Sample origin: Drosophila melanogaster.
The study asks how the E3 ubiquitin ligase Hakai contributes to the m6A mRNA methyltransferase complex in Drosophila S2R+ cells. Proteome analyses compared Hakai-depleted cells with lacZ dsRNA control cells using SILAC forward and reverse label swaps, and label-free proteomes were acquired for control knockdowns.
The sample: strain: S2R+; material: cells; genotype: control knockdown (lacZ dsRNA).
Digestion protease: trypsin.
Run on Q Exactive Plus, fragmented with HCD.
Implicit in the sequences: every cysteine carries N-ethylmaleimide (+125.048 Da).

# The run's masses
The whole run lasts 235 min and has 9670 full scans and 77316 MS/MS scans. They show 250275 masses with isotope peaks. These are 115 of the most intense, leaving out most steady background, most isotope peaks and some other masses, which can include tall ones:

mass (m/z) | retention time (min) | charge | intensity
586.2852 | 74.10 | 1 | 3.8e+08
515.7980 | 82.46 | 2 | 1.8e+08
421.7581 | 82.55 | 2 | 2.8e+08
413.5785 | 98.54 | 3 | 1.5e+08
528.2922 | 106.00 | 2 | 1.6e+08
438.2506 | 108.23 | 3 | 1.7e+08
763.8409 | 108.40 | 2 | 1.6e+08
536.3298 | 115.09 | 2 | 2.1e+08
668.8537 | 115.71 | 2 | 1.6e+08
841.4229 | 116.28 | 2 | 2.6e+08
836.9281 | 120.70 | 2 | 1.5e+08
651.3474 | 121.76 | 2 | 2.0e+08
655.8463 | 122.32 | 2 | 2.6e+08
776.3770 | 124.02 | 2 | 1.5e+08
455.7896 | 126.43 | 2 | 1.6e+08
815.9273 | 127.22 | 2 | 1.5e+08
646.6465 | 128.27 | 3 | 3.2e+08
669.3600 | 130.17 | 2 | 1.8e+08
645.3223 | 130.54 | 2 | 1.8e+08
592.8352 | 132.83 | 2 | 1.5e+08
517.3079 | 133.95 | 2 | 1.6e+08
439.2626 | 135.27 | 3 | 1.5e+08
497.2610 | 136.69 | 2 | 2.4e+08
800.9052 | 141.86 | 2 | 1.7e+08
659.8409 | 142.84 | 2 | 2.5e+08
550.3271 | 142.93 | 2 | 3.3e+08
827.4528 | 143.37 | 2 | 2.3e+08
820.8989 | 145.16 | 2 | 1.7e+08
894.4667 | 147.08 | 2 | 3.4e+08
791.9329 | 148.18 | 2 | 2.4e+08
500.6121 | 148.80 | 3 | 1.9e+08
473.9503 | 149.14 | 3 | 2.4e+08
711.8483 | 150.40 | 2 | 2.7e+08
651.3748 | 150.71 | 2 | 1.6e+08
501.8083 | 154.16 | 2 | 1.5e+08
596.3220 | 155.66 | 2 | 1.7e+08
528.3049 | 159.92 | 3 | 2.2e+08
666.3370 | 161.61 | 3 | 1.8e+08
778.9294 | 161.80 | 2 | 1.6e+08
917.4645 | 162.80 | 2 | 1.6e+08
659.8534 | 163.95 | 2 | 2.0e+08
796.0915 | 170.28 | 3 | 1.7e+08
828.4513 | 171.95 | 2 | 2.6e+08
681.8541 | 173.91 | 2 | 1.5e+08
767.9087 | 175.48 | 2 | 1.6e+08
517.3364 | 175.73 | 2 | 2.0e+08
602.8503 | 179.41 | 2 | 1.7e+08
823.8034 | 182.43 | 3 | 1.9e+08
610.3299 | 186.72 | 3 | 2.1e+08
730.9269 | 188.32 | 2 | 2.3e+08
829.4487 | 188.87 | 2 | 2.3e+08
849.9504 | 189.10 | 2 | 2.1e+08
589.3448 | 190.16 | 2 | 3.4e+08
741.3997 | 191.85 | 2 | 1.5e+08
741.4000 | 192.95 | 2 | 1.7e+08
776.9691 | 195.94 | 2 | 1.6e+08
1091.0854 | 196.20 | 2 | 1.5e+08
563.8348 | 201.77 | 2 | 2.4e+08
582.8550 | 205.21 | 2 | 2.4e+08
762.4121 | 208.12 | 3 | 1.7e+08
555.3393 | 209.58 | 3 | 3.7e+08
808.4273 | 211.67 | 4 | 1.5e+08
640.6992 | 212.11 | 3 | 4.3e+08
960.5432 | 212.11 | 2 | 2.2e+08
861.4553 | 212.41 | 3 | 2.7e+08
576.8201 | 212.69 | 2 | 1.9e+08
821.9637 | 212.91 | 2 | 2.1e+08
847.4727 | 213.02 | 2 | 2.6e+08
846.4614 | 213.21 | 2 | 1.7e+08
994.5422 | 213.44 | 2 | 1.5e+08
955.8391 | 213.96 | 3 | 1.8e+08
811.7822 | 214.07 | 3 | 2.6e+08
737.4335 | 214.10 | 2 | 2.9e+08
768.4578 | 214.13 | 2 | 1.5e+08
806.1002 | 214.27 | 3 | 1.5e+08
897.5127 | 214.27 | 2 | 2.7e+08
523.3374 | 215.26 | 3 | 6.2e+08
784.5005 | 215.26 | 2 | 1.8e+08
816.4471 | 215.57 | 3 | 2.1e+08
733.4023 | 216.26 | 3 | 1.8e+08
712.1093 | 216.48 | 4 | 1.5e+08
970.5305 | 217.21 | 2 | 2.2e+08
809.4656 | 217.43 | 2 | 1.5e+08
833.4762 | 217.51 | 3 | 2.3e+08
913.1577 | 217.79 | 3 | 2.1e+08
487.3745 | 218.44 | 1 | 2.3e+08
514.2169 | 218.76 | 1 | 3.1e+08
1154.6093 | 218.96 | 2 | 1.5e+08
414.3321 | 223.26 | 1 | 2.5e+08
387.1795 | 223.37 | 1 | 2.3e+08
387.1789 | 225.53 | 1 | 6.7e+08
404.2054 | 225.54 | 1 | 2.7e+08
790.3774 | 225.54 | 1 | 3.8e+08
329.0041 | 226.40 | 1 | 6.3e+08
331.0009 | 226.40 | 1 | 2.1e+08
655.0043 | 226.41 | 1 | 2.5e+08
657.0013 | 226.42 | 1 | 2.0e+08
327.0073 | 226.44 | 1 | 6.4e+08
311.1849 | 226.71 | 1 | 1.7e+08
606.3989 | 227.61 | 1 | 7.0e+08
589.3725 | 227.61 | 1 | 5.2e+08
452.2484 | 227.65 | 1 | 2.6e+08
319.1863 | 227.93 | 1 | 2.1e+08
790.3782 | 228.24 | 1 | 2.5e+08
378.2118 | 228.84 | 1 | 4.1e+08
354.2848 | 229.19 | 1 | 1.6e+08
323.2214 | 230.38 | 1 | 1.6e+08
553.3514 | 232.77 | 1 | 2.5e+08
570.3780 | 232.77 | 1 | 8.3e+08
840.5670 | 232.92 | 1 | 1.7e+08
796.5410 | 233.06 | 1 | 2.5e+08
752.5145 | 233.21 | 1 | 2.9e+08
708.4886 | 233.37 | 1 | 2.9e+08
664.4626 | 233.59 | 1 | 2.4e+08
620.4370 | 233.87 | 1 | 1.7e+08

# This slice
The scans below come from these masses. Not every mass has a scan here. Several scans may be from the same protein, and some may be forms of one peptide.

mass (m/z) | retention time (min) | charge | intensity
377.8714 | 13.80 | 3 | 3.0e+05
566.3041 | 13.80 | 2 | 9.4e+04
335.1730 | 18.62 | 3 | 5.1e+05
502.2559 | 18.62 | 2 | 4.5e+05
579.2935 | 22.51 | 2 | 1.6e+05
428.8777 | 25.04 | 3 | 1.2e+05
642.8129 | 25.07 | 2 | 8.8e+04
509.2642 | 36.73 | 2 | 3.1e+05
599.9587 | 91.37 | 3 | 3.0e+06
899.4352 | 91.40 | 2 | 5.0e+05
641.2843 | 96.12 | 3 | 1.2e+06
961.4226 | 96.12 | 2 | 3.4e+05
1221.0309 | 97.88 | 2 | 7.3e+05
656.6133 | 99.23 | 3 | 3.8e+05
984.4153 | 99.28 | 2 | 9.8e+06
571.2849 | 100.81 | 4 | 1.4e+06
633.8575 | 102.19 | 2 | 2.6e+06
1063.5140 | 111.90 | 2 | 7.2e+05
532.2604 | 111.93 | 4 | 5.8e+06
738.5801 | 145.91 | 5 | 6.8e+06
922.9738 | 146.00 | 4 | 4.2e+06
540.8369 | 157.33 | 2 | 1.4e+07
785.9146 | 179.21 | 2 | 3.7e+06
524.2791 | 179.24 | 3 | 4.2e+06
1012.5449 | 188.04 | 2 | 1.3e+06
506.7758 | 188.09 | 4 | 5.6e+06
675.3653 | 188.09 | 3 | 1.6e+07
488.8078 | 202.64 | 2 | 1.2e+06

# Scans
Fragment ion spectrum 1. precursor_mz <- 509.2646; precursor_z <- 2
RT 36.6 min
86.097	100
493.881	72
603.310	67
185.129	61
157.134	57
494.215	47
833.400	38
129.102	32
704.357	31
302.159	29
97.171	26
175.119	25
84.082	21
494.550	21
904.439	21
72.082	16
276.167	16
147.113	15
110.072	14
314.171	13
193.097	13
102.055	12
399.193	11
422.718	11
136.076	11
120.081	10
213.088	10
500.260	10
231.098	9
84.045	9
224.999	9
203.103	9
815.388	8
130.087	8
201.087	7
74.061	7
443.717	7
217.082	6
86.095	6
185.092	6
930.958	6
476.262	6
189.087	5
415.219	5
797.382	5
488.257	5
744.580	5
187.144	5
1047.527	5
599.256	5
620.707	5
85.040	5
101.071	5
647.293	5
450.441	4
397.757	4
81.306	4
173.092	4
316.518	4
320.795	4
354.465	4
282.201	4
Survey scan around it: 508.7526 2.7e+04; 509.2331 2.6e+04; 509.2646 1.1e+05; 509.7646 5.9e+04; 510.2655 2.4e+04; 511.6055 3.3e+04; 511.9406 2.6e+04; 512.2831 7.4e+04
Putative peptide: LAETPTETR
Match confidence: 0.99
Interpreted peaks: 86.097: Imm-L/I; 603.310: y5; 185.129: b2; 157.134: a2; 833.400: y7; 704.357: y6; 302.159: y5++; 175.119: y1; 904.439: y8; 276.167: y2; 314.171: b3; 102.055: Imm-E; 213.088: internal ET-H2O; 500.260: prec-H2O++; 231.098: internal ET; 84.045: Imm-E-H2O; 203.103: internal ET-CO; 815.388: y7-H2O; 201.087: internal AE; 74.061: Imm-T; 443.717: y8-H2O++; 415.219: b4; 173.092: internal AE-CO

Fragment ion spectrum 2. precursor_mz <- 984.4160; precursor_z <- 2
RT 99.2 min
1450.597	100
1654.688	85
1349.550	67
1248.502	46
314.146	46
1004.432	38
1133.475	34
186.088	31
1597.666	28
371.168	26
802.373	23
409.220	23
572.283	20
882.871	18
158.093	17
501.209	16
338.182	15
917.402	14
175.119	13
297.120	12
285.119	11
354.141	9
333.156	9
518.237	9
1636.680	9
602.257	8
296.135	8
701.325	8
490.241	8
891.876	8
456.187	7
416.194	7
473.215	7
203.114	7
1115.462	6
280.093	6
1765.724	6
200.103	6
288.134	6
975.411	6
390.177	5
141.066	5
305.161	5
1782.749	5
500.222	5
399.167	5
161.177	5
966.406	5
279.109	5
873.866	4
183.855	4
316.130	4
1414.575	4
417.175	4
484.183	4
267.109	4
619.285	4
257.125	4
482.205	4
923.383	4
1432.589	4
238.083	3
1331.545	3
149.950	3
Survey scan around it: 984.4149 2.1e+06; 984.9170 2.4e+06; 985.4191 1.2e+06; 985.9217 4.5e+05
Putative peptide: NAQGFTTDESDTEYAYR
Match confidence: 0.99
Interpreted peaks: 1450.597: y12; 1654.688: y14; 1349.550: y11; 1248.502: y10; 314.146: b3; 1004.432: y8; 1133.475: y9; 186.088: b2; 1597.666: y13; 371.168: b4; 802.373: y6; 409.220: y3; 572.283: y4; 882.871: y15-H2O++; 158.093: a2; 501.209: b5-NH3; 338.182: y2; 917.402: y7; 175.119: y1; 297.120: b3-NH3; 354.141: b4-NH3; 333.156: internal QGF; 518.237: b5; 1636.680: y14-H2O; 602.257: b6-NH3; 296.135: b3-H2O; 701.325: y5; 490.241: a5; 891.876: y15++; 1115.462: y9-H2O; 1765.724: y15-NH3; 200.103: internal AQ; 975.411: prec-H2O++; 1782.749: y15; 500.222: b5-H2O; 619.285: b6; 257.125: internal AQG; 1432.589: y12-H2O; 1331.545: y11-H2O

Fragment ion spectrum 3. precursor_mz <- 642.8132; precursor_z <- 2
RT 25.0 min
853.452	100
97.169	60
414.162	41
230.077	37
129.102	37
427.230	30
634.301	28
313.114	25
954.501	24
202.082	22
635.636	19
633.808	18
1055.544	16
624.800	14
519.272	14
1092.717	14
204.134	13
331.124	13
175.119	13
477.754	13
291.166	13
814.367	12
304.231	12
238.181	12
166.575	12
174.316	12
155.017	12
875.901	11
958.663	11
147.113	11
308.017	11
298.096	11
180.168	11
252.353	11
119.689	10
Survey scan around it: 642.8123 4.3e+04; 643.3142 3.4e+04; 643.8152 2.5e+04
Putative peptide: NDTTPQHSLSGK
Match confidence: 0.99
Interpreted peaks: 853.452: y8; 414.162: b4-H2O; 230.077: b2; 129.102: y1-H2O; 427.230: y8++; 634.301: prec-NH3++; 313.114: b3-H2O; 954.501: y9; 202.082: a2; 633.808: prec-H2O++; 1055.544: y10; 519.272: y10-H2O++; 204.134: y2; 331.124: b3; 477.754: y9++; 291.166: y3; 147.113: y1

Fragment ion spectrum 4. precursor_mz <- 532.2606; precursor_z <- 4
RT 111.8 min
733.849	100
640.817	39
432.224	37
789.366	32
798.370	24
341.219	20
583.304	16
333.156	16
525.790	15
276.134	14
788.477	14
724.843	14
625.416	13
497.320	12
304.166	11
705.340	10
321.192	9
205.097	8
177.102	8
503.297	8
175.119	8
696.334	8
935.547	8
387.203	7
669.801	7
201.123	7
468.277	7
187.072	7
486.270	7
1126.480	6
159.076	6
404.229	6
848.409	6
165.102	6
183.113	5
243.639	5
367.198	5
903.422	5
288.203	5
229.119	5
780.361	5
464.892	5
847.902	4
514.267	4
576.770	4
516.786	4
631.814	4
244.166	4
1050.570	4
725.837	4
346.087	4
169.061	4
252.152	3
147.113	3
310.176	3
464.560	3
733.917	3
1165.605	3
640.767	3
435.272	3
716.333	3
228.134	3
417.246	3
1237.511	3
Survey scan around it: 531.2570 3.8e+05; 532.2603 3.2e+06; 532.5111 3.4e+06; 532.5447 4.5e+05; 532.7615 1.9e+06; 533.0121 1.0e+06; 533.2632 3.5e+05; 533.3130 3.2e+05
Putative peptide: VGFQVEGEDDDFYKRPPK
Match confidence: 0.99
Interpreted peaks: 733.849: y12++; 640.817: y10++; 432.224: b4; 789.366: y13-H2O++; 798.370: y13++; 341.219: y3; 583.304: y9++; 333.156: internal GFQ; 525.790: y8++; 276.134: internal FQ; 788.477: y6; 724.843: y12-H2O++; 625.416: y5; 497.320: y4; 304.166: b3; 705.340: y11++; 205.097: internal GF; 177.102: internal GF-CO; 696.334: y11-H2O++; 935.547: y7; 201.123: internal VE-CO; 468.277: y7++; 187.072: internal EG; 159.076: internal EG-CO; 404.229: a4; 848.409: y14++ isotope; 903.422: y15-NH3++; 229.119: internal VE; 847.902: y14++; 514.267: b5-NH3; 516.786: y8-H2O++; 631.814: y10-H2O++; 244.166: y2; 1050.570: y8; 346.087: internal DDD; 169.061: internal EG-H2O; 147.113: y1; 1165.605: y9; 228.134: internal QV

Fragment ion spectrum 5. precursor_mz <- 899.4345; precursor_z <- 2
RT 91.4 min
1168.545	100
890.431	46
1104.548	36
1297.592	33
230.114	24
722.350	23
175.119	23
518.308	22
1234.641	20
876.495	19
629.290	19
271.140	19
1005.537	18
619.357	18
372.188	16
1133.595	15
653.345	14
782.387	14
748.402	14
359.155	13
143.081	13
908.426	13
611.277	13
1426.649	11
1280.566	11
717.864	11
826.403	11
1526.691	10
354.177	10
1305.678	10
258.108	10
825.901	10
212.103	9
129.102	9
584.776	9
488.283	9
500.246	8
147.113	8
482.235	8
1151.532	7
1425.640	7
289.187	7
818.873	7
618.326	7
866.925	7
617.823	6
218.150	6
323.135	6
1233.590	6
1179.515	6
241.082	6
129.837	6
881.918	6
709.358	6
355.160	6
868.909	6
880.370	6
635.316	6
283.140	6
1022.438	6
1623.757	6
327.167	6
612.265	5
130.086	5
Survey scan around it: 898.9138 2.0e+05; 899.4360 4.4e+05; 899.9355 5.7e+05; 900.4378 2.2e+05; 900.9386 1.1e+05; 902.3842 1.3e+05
Putative peptide: FSEEATQEKETPFVR
Match confidence: 0.99
Interpreted peaks: 890.431: prec-H2O++; 175.119: y1; 518.308: y4; 1234.641: y10; 876.495: y7; 1005.537: y8; 619.357: y5; 1133.595: y9; 653.345: y11++; 782.387: y13++; 748.402: y6; 359.155: internal TQE; 1280.566: b11; 717.864: y12++; 826.403: y14++ isotope; 1305.678: y11; 825.901: y14++; 618.326: y10++ isotope; 617.823: y10++; 1179.515: b10; 709.358: y12-NH3++; 1623.757: b14

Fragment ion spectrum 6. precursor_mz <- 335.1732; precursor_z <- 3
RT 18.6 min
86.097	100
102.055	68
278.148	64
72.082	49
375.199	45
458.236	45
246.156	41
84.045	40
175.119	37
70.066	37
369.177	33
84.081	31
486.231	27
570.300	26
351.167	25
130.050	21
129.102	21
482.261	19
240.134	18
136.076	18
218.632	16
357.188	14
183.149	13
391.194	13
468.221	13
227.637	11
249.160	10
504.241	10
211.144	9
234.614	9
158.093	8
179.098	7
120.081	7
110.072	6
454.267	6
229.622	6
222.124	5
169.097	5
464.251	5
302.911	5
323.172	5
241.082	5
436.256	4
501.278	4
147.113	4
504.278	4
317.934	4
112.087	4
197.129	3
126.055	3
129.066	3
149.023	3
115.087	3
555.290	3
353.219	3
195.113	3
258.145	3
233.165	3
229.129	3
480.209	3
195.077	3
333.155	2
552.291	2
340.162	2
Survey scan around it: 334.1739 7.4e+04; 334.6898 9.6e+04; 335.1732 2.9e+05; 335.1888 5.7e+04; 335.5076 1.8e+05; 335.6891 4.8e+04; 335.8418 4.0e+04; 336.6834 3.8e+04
Putative peptide: EKELEEAR
Match confidence: 0.99
Interpreted peaks: 86.097: Imm-L/I; 102.055: a1; 375.199: y3; 246.156: y2; 84.045: Imm-E-H2O; 175.119: y1; 369.177: b3-H2O; 84.081: Imm-K-NH3; 486.231: y4-H2O; 482.261: b4-H2O; 240.134: b2-H2O; 357.188: y3-H2O; 504.241: y4; 158.093: y1-NH3; 179.098: y3-H2O++; 112.087: Imm-R-NH3; 258.145: b2; 229.129: y2-NH3

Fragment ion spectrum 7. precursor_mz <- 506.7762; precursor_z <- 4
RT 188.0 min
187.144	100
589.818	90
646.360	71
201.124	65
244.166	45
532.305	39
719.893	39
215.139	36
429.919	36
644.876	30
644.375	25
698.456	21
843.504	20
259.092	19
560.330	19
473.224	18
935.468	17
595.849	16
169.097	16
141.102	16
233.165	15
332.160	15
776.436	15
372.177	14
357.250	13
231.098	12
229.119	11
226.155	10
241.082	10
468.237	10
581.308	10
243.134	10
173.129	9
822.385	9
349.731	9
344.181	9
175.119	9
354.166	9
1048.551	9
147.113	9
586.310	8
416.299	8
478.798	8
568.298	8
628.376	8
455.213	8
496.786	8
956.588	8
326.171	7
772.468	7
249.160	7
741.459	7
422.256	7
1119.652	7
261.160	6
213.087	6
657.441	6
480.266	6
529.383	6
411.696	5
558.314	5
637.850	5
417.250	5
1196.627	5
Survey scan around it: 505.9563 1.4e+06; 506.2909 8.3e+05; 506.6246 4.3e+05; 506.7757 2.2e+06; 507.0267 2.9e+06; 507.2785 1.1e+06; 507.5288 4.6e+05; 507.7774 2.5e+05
Putative peptide: TLEELFLDANHIRDLPK
Match confidence: 0.99
Interpreted peaks: 187.144: a2; 589.818: y10++; 646.360: y11++; 244.166: y2; 532.305: y9++; 719.893: y12++; 215.139: b2; 259.092: internal EE; 473.224: b4; 233.165: internal LF-CO; 776.436: y13++; 372.177: internal LEE; 357.250: y3; 231.098: internal EE-CO; 226.155: y2-H2O; 241.082: internal EE-H2O; 581.308: y10-NH3++; 243.134: internal LE; 344.181: b3; 354.166: internal LEE-H2O; 147.113: y1; 586.310: b5; 568.298: b5-H2O; 628.376: y5; 455.213: b4-H2O; 496.786: y8++; 326.171: b3-H2O; 741.459: y6; 261.160: internal LF; 480.266: y12+++; 558.314: a5; 637.850: y11-NH3++
Probably mixed in: DIPAYIADQILKR (3+, m/z 505.96): 175.119: y1; 229.119: b2; 416.299: y3; 529.383: y4; 657.441: y5; 772.468: y6; 843.504: y7; 956.588: y8; 1119.652: y9

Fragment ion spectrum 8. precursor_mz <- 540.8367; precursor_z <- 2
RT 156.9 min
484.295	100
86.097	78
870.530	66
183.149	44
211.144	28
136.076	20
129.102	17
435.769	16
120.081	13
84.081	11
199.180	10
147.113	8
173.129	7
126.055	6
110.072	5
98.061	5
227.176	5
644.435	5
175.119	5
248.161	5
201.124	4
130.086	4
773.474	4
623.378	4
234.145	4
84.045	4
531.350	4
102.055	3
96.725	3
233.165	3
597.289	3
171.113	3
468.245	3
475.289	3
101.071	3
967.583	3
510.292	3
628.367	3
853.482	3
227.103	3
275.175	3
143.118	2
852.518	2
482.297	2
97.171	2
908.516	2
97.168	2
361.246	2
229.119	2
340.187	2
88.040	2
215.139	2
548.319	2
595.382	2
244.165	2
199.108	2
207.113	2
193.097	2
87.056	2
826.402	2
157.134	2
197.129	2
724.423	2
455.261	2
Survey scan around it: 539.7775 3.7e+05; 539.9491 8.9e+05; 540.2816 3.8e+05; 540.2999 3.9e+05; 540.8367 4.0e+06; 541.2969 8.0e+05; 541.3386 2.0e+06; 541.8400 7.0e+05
Putative peptide: LPPELGLLTK
Match confidence: 0.99
Interpreted peaks: 484.295: y9++; 86.097: Imm-L/I; 870.530: y8; 183.149: a2; 211.144: b2; 129.102: y1-H2O; 435.769: y8++; 84.081: Imm-K-NH3; 199.180: internal LL-CO; 147.113: y1; 227.176: internal LL; 644.435: y6; 248.161: y2; 130.086: y1-NH3; 773.474: y7; 623.378: internal PELGLL; 84.045: Imm-E-H2O; 531.350: y5; 102.055: Imm-E; 171.113: internal LG; 475.289: y9-H2O++; 967.583: y9; 510.292: internal PELGL; 227.103: internal PE; 143.118: internal LG-CO; 852.518: y8-H2O; 361.246: y3; 340.187: internal PEL; 215.139: internal LT; 199.108: internal PE-CO; 197.129: internal LT-H2O

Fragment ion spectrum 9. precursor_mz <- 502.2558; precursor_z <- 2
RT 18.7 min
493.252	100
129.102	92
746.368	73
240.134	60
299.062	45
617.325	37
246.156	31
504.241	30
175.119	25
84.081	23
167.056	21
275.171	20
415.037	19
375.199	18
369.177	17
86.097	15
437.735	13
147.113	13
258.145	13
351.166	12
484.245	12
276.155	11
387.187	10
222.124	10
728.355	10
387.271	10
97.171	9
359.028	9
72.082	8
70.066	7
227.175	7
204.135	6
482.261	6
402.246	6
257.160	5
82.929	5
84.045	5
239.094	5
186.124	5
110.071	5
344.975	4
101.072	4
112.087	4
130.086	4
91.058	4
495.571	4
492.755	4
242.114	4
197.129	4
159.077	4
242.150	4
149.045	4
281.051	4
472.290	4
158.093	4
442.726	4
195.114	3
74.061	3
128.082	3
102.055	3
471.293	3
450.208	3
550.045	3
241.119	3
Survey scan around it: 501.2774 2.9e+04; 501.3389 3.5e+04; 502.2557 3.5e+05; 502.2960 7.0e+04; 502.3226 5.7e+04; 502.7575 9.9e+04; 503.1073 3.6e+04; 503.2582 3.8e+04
Same neutral mass as scan 6, in a different charge state and at about the same time. Shared peaks include scan 6's b2, y1, y2, y3 and y4.
Putative peptide: EKELEEAR
Match confidence: 0.99
Interpreted peaks: 493.252: prec-H2O++; 746.368: y6; 240.134: b2-H2O; 617.325: y5; 246.156: y2; 504.241: y4; 175.119: y1; 84.081: Imm-K-NH3; 375.199: y3; 369.177: b3-H2O; 86.097: Imm-L/I; 437.735: y7++; 258.145: b2; 387.187: b3; 728.355: y6-H2O; 482.261: b4-H2O; 84.045: Imm-E-H2O; 112.087: Imm-R-NH3; 158.093: y1-NH3; 102.055: a1; 241.119: b2-NH3

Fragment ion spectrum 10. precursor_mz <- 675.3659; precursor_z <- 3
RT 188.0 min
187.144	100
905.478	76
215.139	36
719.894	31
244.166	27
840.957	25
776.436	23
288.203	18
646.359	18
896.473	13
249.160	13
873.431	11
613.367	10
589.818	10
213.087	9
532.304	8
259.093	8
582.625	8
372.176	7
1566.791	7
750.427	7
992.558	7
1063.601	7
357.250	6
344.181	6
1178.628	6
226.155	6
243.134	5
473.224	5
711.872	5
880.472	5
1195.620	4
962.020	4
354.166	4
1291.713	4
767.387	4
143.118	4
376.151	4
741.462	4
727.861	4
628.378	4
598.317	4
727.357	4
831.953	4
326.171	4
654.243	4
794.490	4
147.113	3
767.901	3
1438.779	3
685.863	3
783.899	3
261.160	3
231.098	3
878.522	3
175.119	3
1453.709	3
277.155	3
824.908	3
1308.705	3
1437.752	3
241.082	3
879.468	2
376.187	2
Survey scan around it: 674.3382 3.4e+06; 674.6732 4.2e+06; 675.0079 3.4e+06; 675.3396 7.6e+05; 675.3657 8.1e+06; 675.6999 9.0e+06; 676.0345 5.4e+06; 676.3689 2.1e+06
Same neutral mass as scan 7, in a different charge state and at about the same time. The peaks in common include that scan's y3, y5, y6, y9++, y10++, y11++, y12++ and y13++.
Putative peptide: TLEELFLDANHIRDLPK
Match confidence: 0.99
Interpreted peaks: 187.144: a2; 905.478: y15++; 215.139: b2; 719.894: y12++; 244.166: y2; 840.957: y14++; 776.436: y13++; 646.359: y11++; 896.473: y15-H2O++; 589.818: y10++; 532.304: y9++; 259.093: internal EE; 372.176: internal LEE; 992.558: y8; 1063.601: y9; 357.250: y3; 344.181: b3; 1178.628: y10; 226.155: y2-H2O; 243.134: internal LE; 473.224: b4; 962.020: y16++; 354.166: internal LEE-H2O; 1291.713: y11; 741.462: y6; 628.378: y5; 831.953: y14-H2O++; 326.171: b3-H2O; 147.113: y1; 767.901: b13-H2O++; 1438.779: y12; 261.160: internal LF; 231.098: internal EE-CO; 878.522: y7; 241.082: internal EE-H2O; 376.187: internal FLD

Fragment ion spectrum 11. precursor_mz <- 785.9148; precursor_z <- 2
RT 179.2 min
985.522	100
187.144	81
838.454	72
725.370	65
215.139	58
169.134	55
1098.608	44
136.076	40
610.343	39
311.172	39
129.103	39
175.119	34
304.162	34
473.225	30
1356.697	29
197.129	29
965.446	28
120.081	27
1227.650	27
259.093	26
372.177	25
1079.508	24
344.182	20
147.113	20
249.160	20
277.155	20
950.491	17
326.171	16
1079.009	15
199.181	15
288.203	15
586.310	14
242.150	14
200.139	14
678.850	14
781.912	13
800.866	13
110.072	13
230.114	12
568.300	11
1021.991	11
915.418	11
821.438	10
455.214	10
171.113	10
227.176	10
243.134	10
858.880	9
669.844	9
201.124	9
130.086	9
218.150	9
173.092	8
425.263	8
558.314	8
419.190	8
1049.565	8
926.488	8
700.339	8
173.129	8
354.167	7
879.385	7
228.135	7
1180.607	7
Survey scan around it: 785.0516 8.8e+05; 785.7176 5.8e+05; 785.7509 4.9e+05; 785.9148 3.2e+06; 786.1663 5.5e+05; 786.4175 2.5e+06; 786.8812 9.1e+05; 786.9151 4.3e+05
Relative to scan 7, the neutral mass is about 453.26 Da lighter. Recurring here: scan 7's b2, b3, b4 and b5. Shifted by that mass: that scan's y5 to 175.119 (y1 here), y6 to 288.203 (y2 here).
Putative peptide: TLEELFLDANHIR
Match confidence: 0.99
Interpreted peaks: 985.522: y8; 187.144: a2; 838.454: y7; 725.370: y6; 215.139: b2; 1098.608: y9; 610.343: y5; 175.119: y1; 473.225: b4; 1356.697: y11; 197.129: b2-H2O; 120.081: Imm-F; 1227.650: y10; 259.093: internal EE; 372.177: internal LEE; 344.182: b3; 326.171: b3-H2O; 288.203: y2; 586.310: b5; 678.850: y11++; 110.072: Imm-H; 568.300: b5-H2O; 455.214: b4-H2O; 243.134: internal LE; 669.844: y11-H2O++; 425.263: y3; 558.314: a5; 354.167: internal LEE-H2O

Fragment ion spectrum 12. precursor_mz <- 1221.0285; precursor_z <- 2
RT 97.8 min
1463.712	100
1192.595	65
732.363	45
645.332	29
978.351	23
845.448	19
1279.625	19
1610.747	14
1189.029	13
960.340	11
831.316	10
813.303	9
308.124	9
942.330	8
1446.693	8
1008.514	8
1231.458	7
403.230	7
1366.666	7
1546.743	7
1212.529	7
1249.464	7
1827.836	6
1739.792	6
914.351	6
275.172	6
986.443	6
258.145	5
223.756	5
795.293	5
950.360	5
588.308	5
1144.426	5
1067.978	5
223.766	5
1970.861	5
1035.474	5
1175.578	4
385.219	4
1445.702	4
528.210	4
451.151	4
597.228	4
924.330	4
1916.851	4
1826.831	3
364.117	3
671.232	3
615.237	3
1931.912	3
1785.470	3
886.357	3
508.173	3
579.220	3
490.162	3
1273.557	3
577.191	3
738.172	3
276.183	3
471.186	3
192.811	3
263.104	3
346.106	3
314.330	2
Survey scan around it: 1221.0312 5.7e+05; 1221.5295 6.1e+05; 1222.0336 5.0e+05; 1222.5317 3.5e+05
Putative peptide: SGYYGSSEM(ox)PSSPSYLSGGQQQK
Match confidence: 0.99
Interpreted peaks: 1463.712: y14; 1192.595: y11; 732.363: y7; 645.332: y6; 978.351: b9; 845.448: y8; 1279.625: y12; 1610.747: y15; 1189.029: prec-CH4SO++; 960.340: b9-H2O; 831.316: b8; 813.303: b8-H2O; 308.124: b3; 1446.693: y14-NH3; 1008.514: y9; 1231.458: b12-H2O; 403.230: y3; 1366.666: y13; 1546.743: y15-CH4SO; 1212.529: prec-NH3++; 1249.464: b12; 1827.836: y17 isotope; 1739.792: y16; 914.351: b9-CH4SO; 275.172: y2; 258.145: y2-NH3; 950.360: a9; 588.308: y5; 1144.426: b11-H2O; 1970.861: y19; 1175.578: y11-NH3; 385.219: y3-H2O; 1445.702: y14-H2O; 528.210: b5; 451.151: internal SSEM(ox); 597.228: b6-H2O; 1826.831: y17; 364.117: internal SEM(ox); 615.237: b6; 471.186: b4; 346.106: internal SEM(ox)-H2O

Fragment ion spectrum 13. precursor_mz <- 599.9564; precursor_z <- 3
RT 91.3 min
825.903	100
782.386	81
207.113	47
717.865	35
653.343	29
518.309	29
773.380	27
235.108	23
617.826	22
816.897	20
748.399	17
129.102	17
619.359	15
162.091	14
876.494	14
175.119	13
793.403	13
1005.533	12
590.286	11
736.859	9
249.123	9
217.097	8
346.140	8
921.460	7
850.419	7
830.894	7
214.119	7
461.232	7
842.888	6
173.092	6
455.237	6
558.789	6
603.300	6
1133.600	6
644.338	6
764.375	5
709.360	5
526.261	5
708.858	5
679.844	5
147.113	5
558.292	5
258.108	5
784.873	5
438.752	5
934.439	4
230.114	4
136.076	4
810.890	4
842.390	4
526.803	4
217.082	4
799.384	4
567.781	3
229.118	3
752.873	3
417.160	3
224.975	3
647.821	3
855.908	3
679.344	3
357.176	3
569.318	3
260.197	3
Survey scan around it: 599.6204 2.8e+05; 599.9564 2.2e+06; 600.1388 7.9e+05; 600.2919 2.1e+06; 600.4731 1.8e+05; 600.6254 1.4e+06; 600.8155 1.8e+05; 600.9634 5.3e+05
The same neutral mass as scan 5, at another charge and at about the same time. The peaks in common include that scan's y7, y8, y9, y10++, y11++, y12++, y13++ and y14++.
Putative peptide: FSEEATQEKETPFVR
Match confidence: 0.90
Interpreted peaks: 825.903: y14++; 782.386: y13++; 207.113: a2; 717.865: y12++; 653.343: y11++; 518.309: y4; 773.380: y13-H2O++; 235.108: b2; 617.826: y10++; 816.897: y14-H2O++; 748.399: y6; 619.359: y5; 876.494: y7; 175.119: y1; 1005.533: y8; 217.097: b2-H2O; 346.140: b3-H2O; 173.092: internal AT; 558.789: y9-NH3++; 1133.600: y9; 644.338: y11-H2O++; 709.360: y12-H2O++ isotope; 708.858: y12-H2O++; 558.292: y9-H2O++; 258.108: internal QE; 438.752: y7++; 230.114: internal TQ; 217.082: internal SE; 417.160: internal SEEA

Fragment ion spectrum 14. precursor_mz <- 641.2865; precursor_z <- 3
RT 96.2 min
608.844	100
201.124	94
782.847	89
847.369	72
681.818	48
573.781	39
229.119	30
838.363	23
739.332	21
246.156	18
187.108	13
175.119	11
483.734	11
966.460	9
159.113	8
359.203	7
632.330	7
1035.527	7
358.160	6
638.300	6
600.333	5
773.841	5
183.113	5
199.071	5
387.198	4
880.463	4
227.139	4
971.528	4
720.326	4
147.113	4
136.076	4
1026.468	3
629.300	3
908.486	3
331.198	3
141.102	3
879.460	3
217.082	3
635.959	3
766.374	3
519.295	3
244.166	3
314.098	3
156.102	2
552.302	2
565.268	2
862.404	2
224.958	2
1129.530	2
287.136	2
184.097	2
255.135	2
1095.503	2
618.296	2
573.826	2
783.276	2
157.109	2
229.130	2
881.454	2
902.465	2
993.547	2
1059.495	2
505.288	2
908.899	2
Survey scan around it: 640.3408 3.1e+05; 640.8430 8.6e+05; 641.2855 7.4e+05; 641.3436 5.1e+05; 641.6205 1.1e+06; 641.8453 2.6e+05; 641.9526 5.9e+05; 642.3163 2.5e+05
Putative peptide: DLESDSEPFEEREPSR
Match confidence: 0.99
Interpreted peaks: 201.124: a2; 782.847: y13++; 847.369: y14++; 681.818: y11++; 573.781: y9++; 229.119: b2; 838.363: y14-H2O++; 739.332: y12++; 175.119: y1; 359.203: y3; 358.160: b3; 638.300: y10++; 773.841: y13-H2O++; 199.071: internal ES-H2O; 387.198: y6++; 629.300: y10-H2O++; 217.082: internal ES; 565.268: y9-NH3++; 1129.530: y9-NH3; 157.109: y1-H2O

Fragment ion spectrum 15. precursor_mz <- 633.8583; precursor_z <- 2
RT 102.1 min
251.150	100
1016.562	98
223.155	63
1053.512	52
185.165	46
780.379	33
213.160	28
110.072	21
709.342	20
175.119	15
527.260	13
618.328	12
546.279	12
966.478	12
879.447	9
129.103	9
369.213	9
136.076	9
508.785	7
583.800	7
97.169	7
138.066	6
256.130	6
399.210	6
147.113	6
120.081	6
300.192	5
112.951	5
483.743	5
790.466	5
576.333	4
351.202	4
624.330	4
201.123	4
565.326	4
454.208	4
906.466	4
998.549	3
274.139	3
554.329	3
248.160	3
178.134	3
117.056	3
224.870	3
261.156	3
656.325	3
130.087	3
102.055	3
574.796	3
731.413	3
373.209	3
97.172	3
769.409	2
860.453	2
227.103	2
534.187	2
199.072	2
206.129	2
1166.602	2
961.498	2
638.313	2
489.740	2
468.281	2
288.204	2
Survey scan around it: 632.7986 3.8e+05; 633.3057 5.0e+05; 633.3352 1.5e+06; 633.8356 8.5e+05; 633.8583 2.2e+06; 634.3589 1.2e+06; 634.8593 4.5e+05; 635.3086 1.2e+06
Putative peptide: HLPETISQLTK
Match confidence: 0.99
Interpreted peaks: 251.150: b2; 1016.562: y9; 223.155: a2; 110.072: Imm-H; 129.103: y1-H2O; 508.785: y9++; 147.113: y1; 790.466: y7; 576.333: y5; 201.123: internal IS; 565.326: y10++; 906.466: b8; 998.549: y9-H2O; 248.160: y2; 656.325: internal PETISQ; 130.087: y1-NH3; 102.055: Imm-E; 227.103: internal PE
Probably mixed in: VLSSVAYFSHR (2+, m/z 633.34): 175.119: y1; 213.160: b2; 300.192: b3; 399.210: y3; 546.279: y4; 709.342: y5; 780.379: y6; 879.447: y7; 966.478: y8; 1053.512: y9

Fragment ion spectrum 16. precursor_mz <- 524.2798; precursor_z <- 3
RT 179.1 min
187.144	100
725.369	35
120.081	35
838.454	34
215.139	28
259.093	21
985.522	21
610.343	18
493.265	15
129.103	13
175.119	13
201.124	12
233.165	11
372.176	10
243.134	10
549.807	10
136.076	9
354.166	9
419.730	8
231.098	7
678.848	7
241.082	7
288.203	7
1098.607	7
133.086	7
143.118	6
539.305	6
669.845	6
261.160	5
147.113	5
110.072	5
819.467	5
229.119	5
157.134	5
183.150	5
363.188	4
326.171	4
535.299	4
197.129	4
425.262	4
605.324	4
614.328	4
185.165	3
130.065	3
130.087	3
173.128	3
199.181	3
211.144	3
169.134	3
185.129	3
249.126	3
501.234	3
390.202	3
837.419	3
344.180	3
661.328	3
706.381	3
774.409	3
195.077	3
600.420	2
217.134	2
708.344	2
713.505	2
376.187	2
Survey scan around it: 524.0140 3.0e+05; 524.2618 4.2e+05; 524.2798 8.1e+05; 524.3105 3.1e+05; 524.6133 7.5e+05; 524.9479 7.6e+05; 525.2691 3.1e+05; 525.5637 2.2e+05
The same neutral mass as scan 11, at another charge and at about the same time. Shared peaks include scan 11's y2, y3, y5, y6, y7, y8, y9 and y11++.
Putative peptide: TLEELFLDANHIR
Match confidence: 0.99
Interpreted peaks: 187.144: a2; 725.369: y6; 120.081: Imm-F; 838.454: y7; 215.139: b2; 259.093: internal EE; 985.522: y8; 610.343: y5; 493.265: y8++; 175.119: y1; 201.124: internal LD-CO; 233.165: internal LF-CO; 372.176: internal LEE; 243.134: internal LE; 549.807: y9++; 354.166: internal LEE-H2O; 419.730: y7++; 231.098: internal EE-CO; 678.848: y11++; 241.082: internal EE-H2O; 288.203: y2; 1098.607: y9; 539.305: y4; 669.845: y11-H2O++; 261.160: internal LF; 110.072: Imm-H; 229.119: internal LD; 363.188: y6++; 326.171: b3-H2O; 197.129: b2-H2O; 425.262: y3; 605.324: y10-H2O++; 614.328: y10++; 390.202: internal ELF; 344.180: b3; 708.344: y6-NH3; 376.187: internal FLD

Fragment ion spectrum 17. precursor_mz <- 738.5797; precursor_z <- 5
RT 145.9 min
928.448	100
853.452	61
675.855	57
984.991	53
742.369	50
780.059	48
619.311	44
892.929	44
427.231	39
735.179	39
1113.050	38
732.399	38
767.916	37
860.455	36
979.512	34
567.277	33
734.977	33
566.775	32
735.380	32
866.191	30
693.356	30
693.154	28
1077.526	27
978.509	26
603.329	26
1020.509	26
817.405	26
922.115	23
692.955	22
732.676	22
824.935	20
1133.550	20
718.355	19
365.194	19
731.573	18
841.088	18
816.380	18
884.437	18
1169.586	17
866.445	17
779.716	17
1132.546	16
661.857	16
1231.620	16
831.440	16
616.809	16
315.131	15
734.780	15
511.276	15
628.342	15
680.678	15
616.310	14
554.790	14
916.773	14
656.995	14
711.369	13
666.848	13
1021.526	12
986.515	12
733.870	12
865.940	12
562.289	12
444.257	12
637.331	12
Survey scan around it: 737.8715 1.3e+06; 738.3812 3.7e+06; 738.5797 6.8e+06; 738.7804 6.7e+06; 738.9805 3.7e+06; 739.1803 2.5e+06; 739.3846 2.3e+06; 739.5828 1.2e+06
Putative peptide: VQHLTDKQASEILANALASQERNDTTPQHSLSGK via the M+1 peak
Match confidence: 0.90
Interpreted peaks: 928.448: y17++; 853.452: y8; 675.855: b12++; 984.991: y18++; 742.369: y21+++; 780.059: y22+++; 619.311: b11++; 892.929: y16++; 427.231: y8++; 735.179: prec-NH3^5 isotope; 1113.050: y21++; 732.399: b13++; 767.916: b14++; 860.455: b16++; 734.977: prec-NH3^5; 735.380: prec-NH3^5 2nd isotope; 693.356: y32^5 2nd isotope; 693.154: y32^5 isotope; 1077.526: y20++; 1020.509: y19++; 692.955: y32^5; 824.935: b15++; 365.194: b3; 1169.586: y22++; 734.780: prec-H2O^5; 511.276: b9++; 628.342: y6; 680.678: y19+++; 554.790: b10++; 656.995: y18+++; 666.848: b12-H2O++

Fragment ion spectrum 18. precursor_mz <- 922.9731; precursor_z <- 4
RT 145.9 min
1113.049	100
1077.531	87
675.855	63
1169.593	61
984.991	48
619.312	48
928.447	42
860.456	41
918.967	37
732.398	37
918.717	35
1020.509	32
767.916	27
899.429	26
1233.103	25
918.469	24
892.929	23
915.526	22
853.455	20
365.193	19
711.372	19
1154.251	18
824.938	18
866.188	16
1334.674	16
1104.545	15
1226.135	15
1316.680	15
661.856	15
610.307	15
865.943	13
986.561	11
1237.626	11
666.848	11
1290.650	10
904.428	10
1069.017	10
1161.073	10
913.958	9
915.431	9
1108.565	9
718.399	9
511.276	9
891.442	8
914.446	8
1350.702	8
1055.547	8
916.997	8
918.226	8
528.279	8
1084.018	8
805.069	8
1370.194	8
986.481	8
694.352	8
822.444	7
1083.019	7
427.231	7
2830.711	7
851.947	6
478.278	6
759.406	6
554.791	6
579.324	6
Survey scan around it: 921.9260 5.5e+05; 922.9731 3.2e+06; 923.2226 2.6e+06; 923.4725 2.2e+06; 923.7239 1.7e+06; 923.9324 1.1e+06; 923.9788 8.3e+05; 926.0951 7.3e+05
Putative peptide: VQHLTDKQASEILANALASQERNDTTPQHSLSGK via the M+1 peak
Match confidence: 0.99
Interpreted peaks: 1113.049: y21++; 1077.531: y20++; 675.855: b12++; 1169.593: y22++; 984.991: y18++; 619.312: b11++; 928.447: y17++; 860.456: b16++; 918.967: prec-NH3++++ 2nd isotope; 732.398: b13++; 918.717: prec-NH3++++ isotope; 1020.509: y19++; 767.916: b14++; 918.469: prec-NH3++++; 892.929: y16++; 853.455: y8; 365.193: b3; 1154.251: y32+++; 824.938: b15++; 866.188: y32++++ isotope; 1104.545: y21-NH3++; 1226.135: y23++; 610.307: b11-H2O++; 865.943: y32++++; 1237.626: b11; 666.848: b12-H2O++; 1290.650: y24++; 1069.017: y20-NH3++; 1161.073: y22-NH3++; 1108.565: b10; 511.276: b9++; 1350.702: b12; 1055.547: y10; 916.997: b17++; 918.226: prec-H2O++++; 528.279: y10++; 694.352: b6; 822.444: b7; 427.231: y8++; 851.947: b16-NH3++; 478.278: b4; 759.406: b14-NH3++; 554.791: b10++; 579.324: b5

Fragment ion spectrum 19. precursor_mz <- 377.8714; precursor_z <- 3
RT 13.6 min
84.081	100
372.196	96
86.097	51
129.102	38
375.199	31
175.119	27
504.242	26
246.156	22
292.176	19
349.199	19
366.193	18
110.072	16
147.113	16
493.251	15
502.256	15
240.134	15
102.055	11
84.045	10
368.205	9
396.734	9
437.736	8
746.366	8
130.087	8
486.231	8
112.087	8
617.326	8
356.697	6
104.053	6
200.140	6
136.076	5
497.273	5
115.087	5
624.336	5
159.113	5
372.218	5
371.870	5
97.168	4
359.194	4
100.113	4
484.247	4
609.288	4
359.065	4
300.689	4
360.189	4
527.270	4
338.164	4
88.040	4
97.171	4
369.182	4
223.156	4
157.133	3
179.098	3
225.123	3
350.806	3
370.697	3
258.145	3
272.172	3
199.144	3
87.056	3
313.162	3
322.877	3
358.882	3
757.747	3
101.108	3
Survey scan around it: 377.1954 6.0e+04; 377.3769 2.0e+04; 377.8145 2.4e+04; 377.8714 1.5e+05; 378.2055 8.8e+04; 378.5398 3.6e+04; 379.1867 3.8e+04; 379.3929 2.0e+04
Against scan 6, the neutral mass is about 128.09 Da heavier. The peaks in common include scan 6's y1, y2, y3 and y4.
Putative peptide: KEKELEEAR
Match confidence: 0.99
Interpreted peaks: 84.081: Imm-K-NH3; 372.196: prec-NH3+++; 86.097: Imm-L/I; 375.199: y3; 175.119: y1; 504.242: y4; 246.156: y2; 493.251: y8-H2O++; 502.256: y8++; 240.134: b2-H2O; 102.055: Imm-E; 84.045: Imm-E-H2O; 437.736: y7++; 746.366: y6; 486.231: y4-H2O; 112.087: Imm-R-NH3; 617.326: y5; 497.273: b4-H2O; 371.870: prec-H2O+++; 179.098: y3-H2O++; 370.697: b6-NH3++; 258.145: b2; 101.108: a1

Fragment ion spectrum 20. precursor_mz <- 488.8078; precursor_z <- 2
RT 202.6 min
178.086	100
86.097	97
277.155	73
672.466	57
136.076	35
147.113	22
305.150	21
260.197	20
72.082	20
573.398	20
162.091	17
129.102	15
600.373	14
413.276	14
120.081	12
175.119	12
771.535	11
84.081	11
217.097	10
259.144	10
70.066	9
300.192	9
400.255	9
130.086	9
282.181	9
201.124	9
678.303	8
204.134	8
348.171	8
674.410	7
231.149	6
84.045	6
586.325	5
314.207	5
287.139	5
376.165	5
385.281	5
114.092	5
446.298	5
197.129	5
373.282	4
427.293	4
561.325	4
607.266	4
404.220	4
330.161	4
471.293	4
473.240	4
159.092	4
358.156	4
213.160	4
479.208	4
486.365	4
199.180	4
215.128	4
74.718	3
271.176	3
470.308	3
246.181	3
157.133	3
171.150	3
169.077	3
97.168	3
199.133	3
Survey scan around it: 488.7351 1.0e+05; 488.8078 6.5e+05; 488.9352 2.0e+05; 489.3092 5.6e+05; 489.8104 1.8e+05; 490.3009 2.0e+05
Putative peptide: IVTRFGRK
Match confidence: 0.70
Alternatives: something else, probability 0.30
Interpreted peaks: 86.097: Imm-L/I; 147.113: y1; 72.082: Imm-V; 129.102: y1-H2O; 120.081: Imm-F; 84.081: Imm-K-NH3; 130.086: y1-NH3; 314.207: b3; 213.160: b2; 470.308: b4
Probably mixed in: CHLQAILDSLVK (3+, m/z 488.93): 246.181: y2; 446.298: y4; 479.208: b3; 561.325: y5; 607.266: b4; 674.410: y6; 678.303: b5

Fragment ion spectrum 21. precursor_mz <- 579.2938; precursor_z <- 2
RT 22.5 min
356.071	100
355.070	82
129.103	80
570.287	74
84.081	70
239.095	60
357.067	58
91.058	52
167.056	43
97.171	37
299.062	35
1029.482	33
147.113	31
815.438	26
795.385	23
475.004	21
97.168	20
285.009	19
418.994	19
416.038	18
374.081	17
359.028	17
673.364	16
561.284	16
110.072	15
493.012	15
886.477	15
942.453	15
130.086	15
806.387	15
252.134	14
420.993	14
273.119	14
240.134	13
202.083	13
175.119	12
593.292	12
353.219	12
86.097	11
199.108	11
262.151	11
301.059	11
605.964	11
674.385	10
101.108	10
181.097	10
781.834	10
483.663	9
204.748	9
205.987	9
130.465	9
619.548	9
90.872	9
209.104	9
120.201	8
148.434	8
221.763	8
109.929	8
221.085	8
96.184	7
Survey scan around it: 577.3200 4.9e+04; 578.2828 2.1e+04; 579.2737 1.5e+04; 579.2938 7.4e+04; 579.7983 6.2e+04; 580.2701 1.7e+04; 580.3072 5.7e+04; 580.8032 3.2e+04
Putative peptide: KSFTTTTESR
Match confidence: 0.90
Interpreted peaks: 570.287: prec-H2O++; 84.081: Imm-K-NH3; 1029.482: y9; 795.385: y7; 942.453: y8; 175.119: y1; 593.292: y5; 199.108: b2-NH3; 262.151: y2; 101.108: a1

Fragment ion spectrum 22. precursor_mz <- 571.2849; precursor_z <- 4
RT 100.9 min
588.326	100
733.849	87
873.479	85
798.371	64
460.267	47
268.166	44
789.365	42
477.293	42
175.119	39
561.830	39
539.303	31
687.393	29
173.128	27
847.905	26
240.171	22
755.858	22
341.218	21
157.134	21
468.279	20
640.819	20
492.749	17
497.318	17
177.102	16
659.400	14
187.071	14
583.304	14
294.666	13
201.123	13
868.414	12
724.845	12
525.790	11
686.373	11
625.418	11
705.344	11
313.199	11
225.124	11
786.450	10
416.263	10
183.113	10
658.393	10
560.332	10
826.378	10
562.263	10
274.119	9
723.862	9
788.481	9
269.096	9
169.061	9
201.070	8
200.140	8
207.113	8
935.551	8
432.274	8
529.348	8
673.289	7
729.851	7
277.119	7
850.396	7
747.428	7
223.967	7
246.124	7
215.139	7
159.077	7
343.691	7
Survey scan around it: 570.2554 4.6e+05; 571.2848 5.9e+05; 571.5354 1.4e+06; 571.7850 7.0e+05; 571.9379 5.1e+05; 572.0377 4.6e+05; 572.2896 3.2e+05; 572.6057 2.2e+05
Against scan 4, this peptide measures about 156.10 Da heavier. Recurring here: that scan's y7++, y8++, y9++, y10++, y11++, y12++, y13++ and y14++. Moved by the same mass: that scan's b3 to 460.267 (b4 here), b4 to 588.326 (b5 here).
Putative peptide: RVGFQVEGEDDDFYKRPPK
Match confidence: 0.99
Interpreted peaks: 588.326: b5; 733.849: y12++; 798.371: y13++; 460.267: b4; 789.365: y13-H2O++; 687.393: b6; 847.905: y14++; 341.218: y3; 468.279: y7++; 640.819: y10++; 492.749: b9-H2O++; 497.318: y4; 659.400: a6; 187.071: internal EG; 583.304: y9++; 294.666: b5++; 724.845: y12-H2O++; 525.790: y8++; 625.418: y5; 705.344: y11++; 313.199: b3; 560.332: a5; 788.481: y6; 169.061: internal EG-H2O; 935.551: y7; 432.274: a4; 159.077: internal EG-CO

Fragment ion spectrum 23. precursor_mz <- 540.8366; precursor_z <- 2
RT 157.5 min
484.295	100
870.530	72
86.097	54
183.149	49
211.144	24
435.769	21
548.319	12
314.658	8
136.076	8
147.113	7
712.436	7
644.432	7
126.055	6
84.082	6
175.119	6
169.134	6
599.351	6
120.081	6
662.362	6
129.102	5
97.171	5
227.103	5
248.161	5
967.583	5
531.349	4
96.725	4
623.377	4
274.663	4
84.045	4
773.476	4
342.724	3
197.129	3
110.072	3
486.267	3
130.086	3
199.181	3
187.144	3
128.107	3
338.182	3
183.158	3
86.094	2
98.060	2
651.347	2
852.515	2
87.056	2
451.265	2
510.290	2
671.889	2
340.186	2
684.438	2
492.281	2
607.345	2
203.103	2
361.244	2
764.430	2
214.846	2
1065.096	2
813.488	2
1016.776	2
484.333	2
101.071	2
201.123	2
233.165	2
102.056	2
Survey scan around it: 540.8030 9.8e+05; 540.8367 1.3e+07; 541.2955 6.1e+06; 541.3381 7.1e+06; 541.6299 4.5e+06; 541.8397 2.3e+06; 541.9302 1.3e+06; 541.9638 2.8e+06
The same precursor as scan 8. Shared peaks include scan 8's y3, y5, y6, y7, y8, y8++, y9 and y9++.
Putative peptide: LPPELGLLTK
Match confidence: 0.99
Interpreted peaks: 484.295: y9++; 870.530: y8; 86.097: Imm-L/I; 183.149: a2; 211.144: b2; 435.769: y8++; 147.113: y1; 644.432: y6; 84.082: Imm-K-NH3; 129.102: y1-H2O; 227.103: internal PE; 248.161: y2; 967.583: y9; 531.349: y5; 623.377: internal PELGLL; 84.045: Imm-E-H2O; 773.476: y7; 130.086: y1-NH3; 852.515: y8-H2O; 510.290: internal PELGL; 340.186: internal PEL; 607.345: b6; 361.244: y3; 102.056: Imm-E

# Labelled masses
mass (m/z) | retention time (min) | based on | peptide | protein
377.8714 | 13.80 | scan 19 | KEKELEEAR | rhea
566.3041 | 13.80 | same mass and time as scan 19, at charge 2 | KEKELEEAR | rhea
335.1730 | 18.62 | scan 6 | EKELEEAR | rhea
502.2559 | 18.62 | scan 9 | EKELEEAR | rhea
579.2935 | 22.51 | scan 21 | KSFTTTTESR | rhea
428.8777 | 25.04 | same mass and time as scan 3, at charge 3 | NDTTPQHSLSGK | scrib
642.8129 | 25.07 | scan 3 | NDTTPQHSLSGK | scrib
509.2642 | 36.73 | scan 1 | LAETPTETR | scrib
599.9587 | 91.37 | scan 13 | FSEEATQEKETPFVR | scrib
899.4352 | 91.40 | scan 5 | FSEEATQEKETPFVR | scrib
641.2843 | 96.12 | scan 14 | DLESDSEPFEEREPSR | scrib
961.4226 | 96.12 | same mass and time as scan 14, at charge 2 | DLESDSEPFEEREPSR | scrib
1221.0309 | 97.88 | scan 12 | SGYYGSSEM(ox)PSSPSYLSGGQQQK | rhea
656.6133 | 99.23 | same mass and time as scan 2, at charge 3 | NAQGFTTDESDTEYAYR | rhea
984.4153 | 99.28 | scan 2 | NAQGFTTDESDTEYAYR | rhea
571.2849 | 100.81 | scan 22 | RVGFQVEGEDDDFYKRPPK | scrib
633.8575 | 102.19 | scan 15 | HLPETISQLTK | scrib
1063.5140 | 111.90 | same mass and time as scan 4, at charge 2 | VGFQVEGEDDDFYKRPPK | scrib
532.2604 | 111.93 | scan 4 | VGFQVEGEDDDFYKRPPK | scrib
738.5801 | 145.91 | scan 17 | VQHLTDKQASEILANALASQERNDTTPQHSLSGK via the M+1 peak | scrib
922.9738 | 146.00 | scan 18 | VQHLTDKQASEILANALASQERNDTTPQHSLSGK via the M+1 peak | scrib
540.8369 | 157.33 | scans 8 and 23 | LPPELGLLTK | scrib
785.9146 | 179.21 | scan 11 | TLEELFLDANHIR | scrib
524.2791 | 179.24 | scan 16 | TLEELFLDANHIR | scrib
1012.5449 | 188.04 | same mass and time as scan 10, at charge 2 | TLEELFLDANHIRDLPK | scrib
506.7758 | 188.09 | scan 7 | TLEELFLDANHIRDLPK | scrib
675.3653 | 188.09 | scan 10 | TLEELFLDANHIRDLPK | scrib
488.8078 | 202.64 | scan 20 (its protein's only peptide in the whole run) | IVTRFGRK (uncertain) | eya, if the peptide is right (rests on one peptide)

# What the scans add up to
- Scans 1, 3, 4, 5, 7, 8, 10, 11, 13, 14, 15, 16, 17, 18, 22 and 23: 11 peptides of Protein lap4 (scrib, Q7KRY7). These scans cover residues 38-54, 166-176, 213-222, 430-445, 450-464, 504-512, 605-623 and 638-671 of its 1851 residues.
- Scans 2, 6, 9, 12, 19 and 21: 5 peptides of Rhea, isoform B (rhea, Q9VSL8). These scans cover residues 2516-2524, 2539-2555, 2564-2586 and 2814-2823 of its 2836 residues.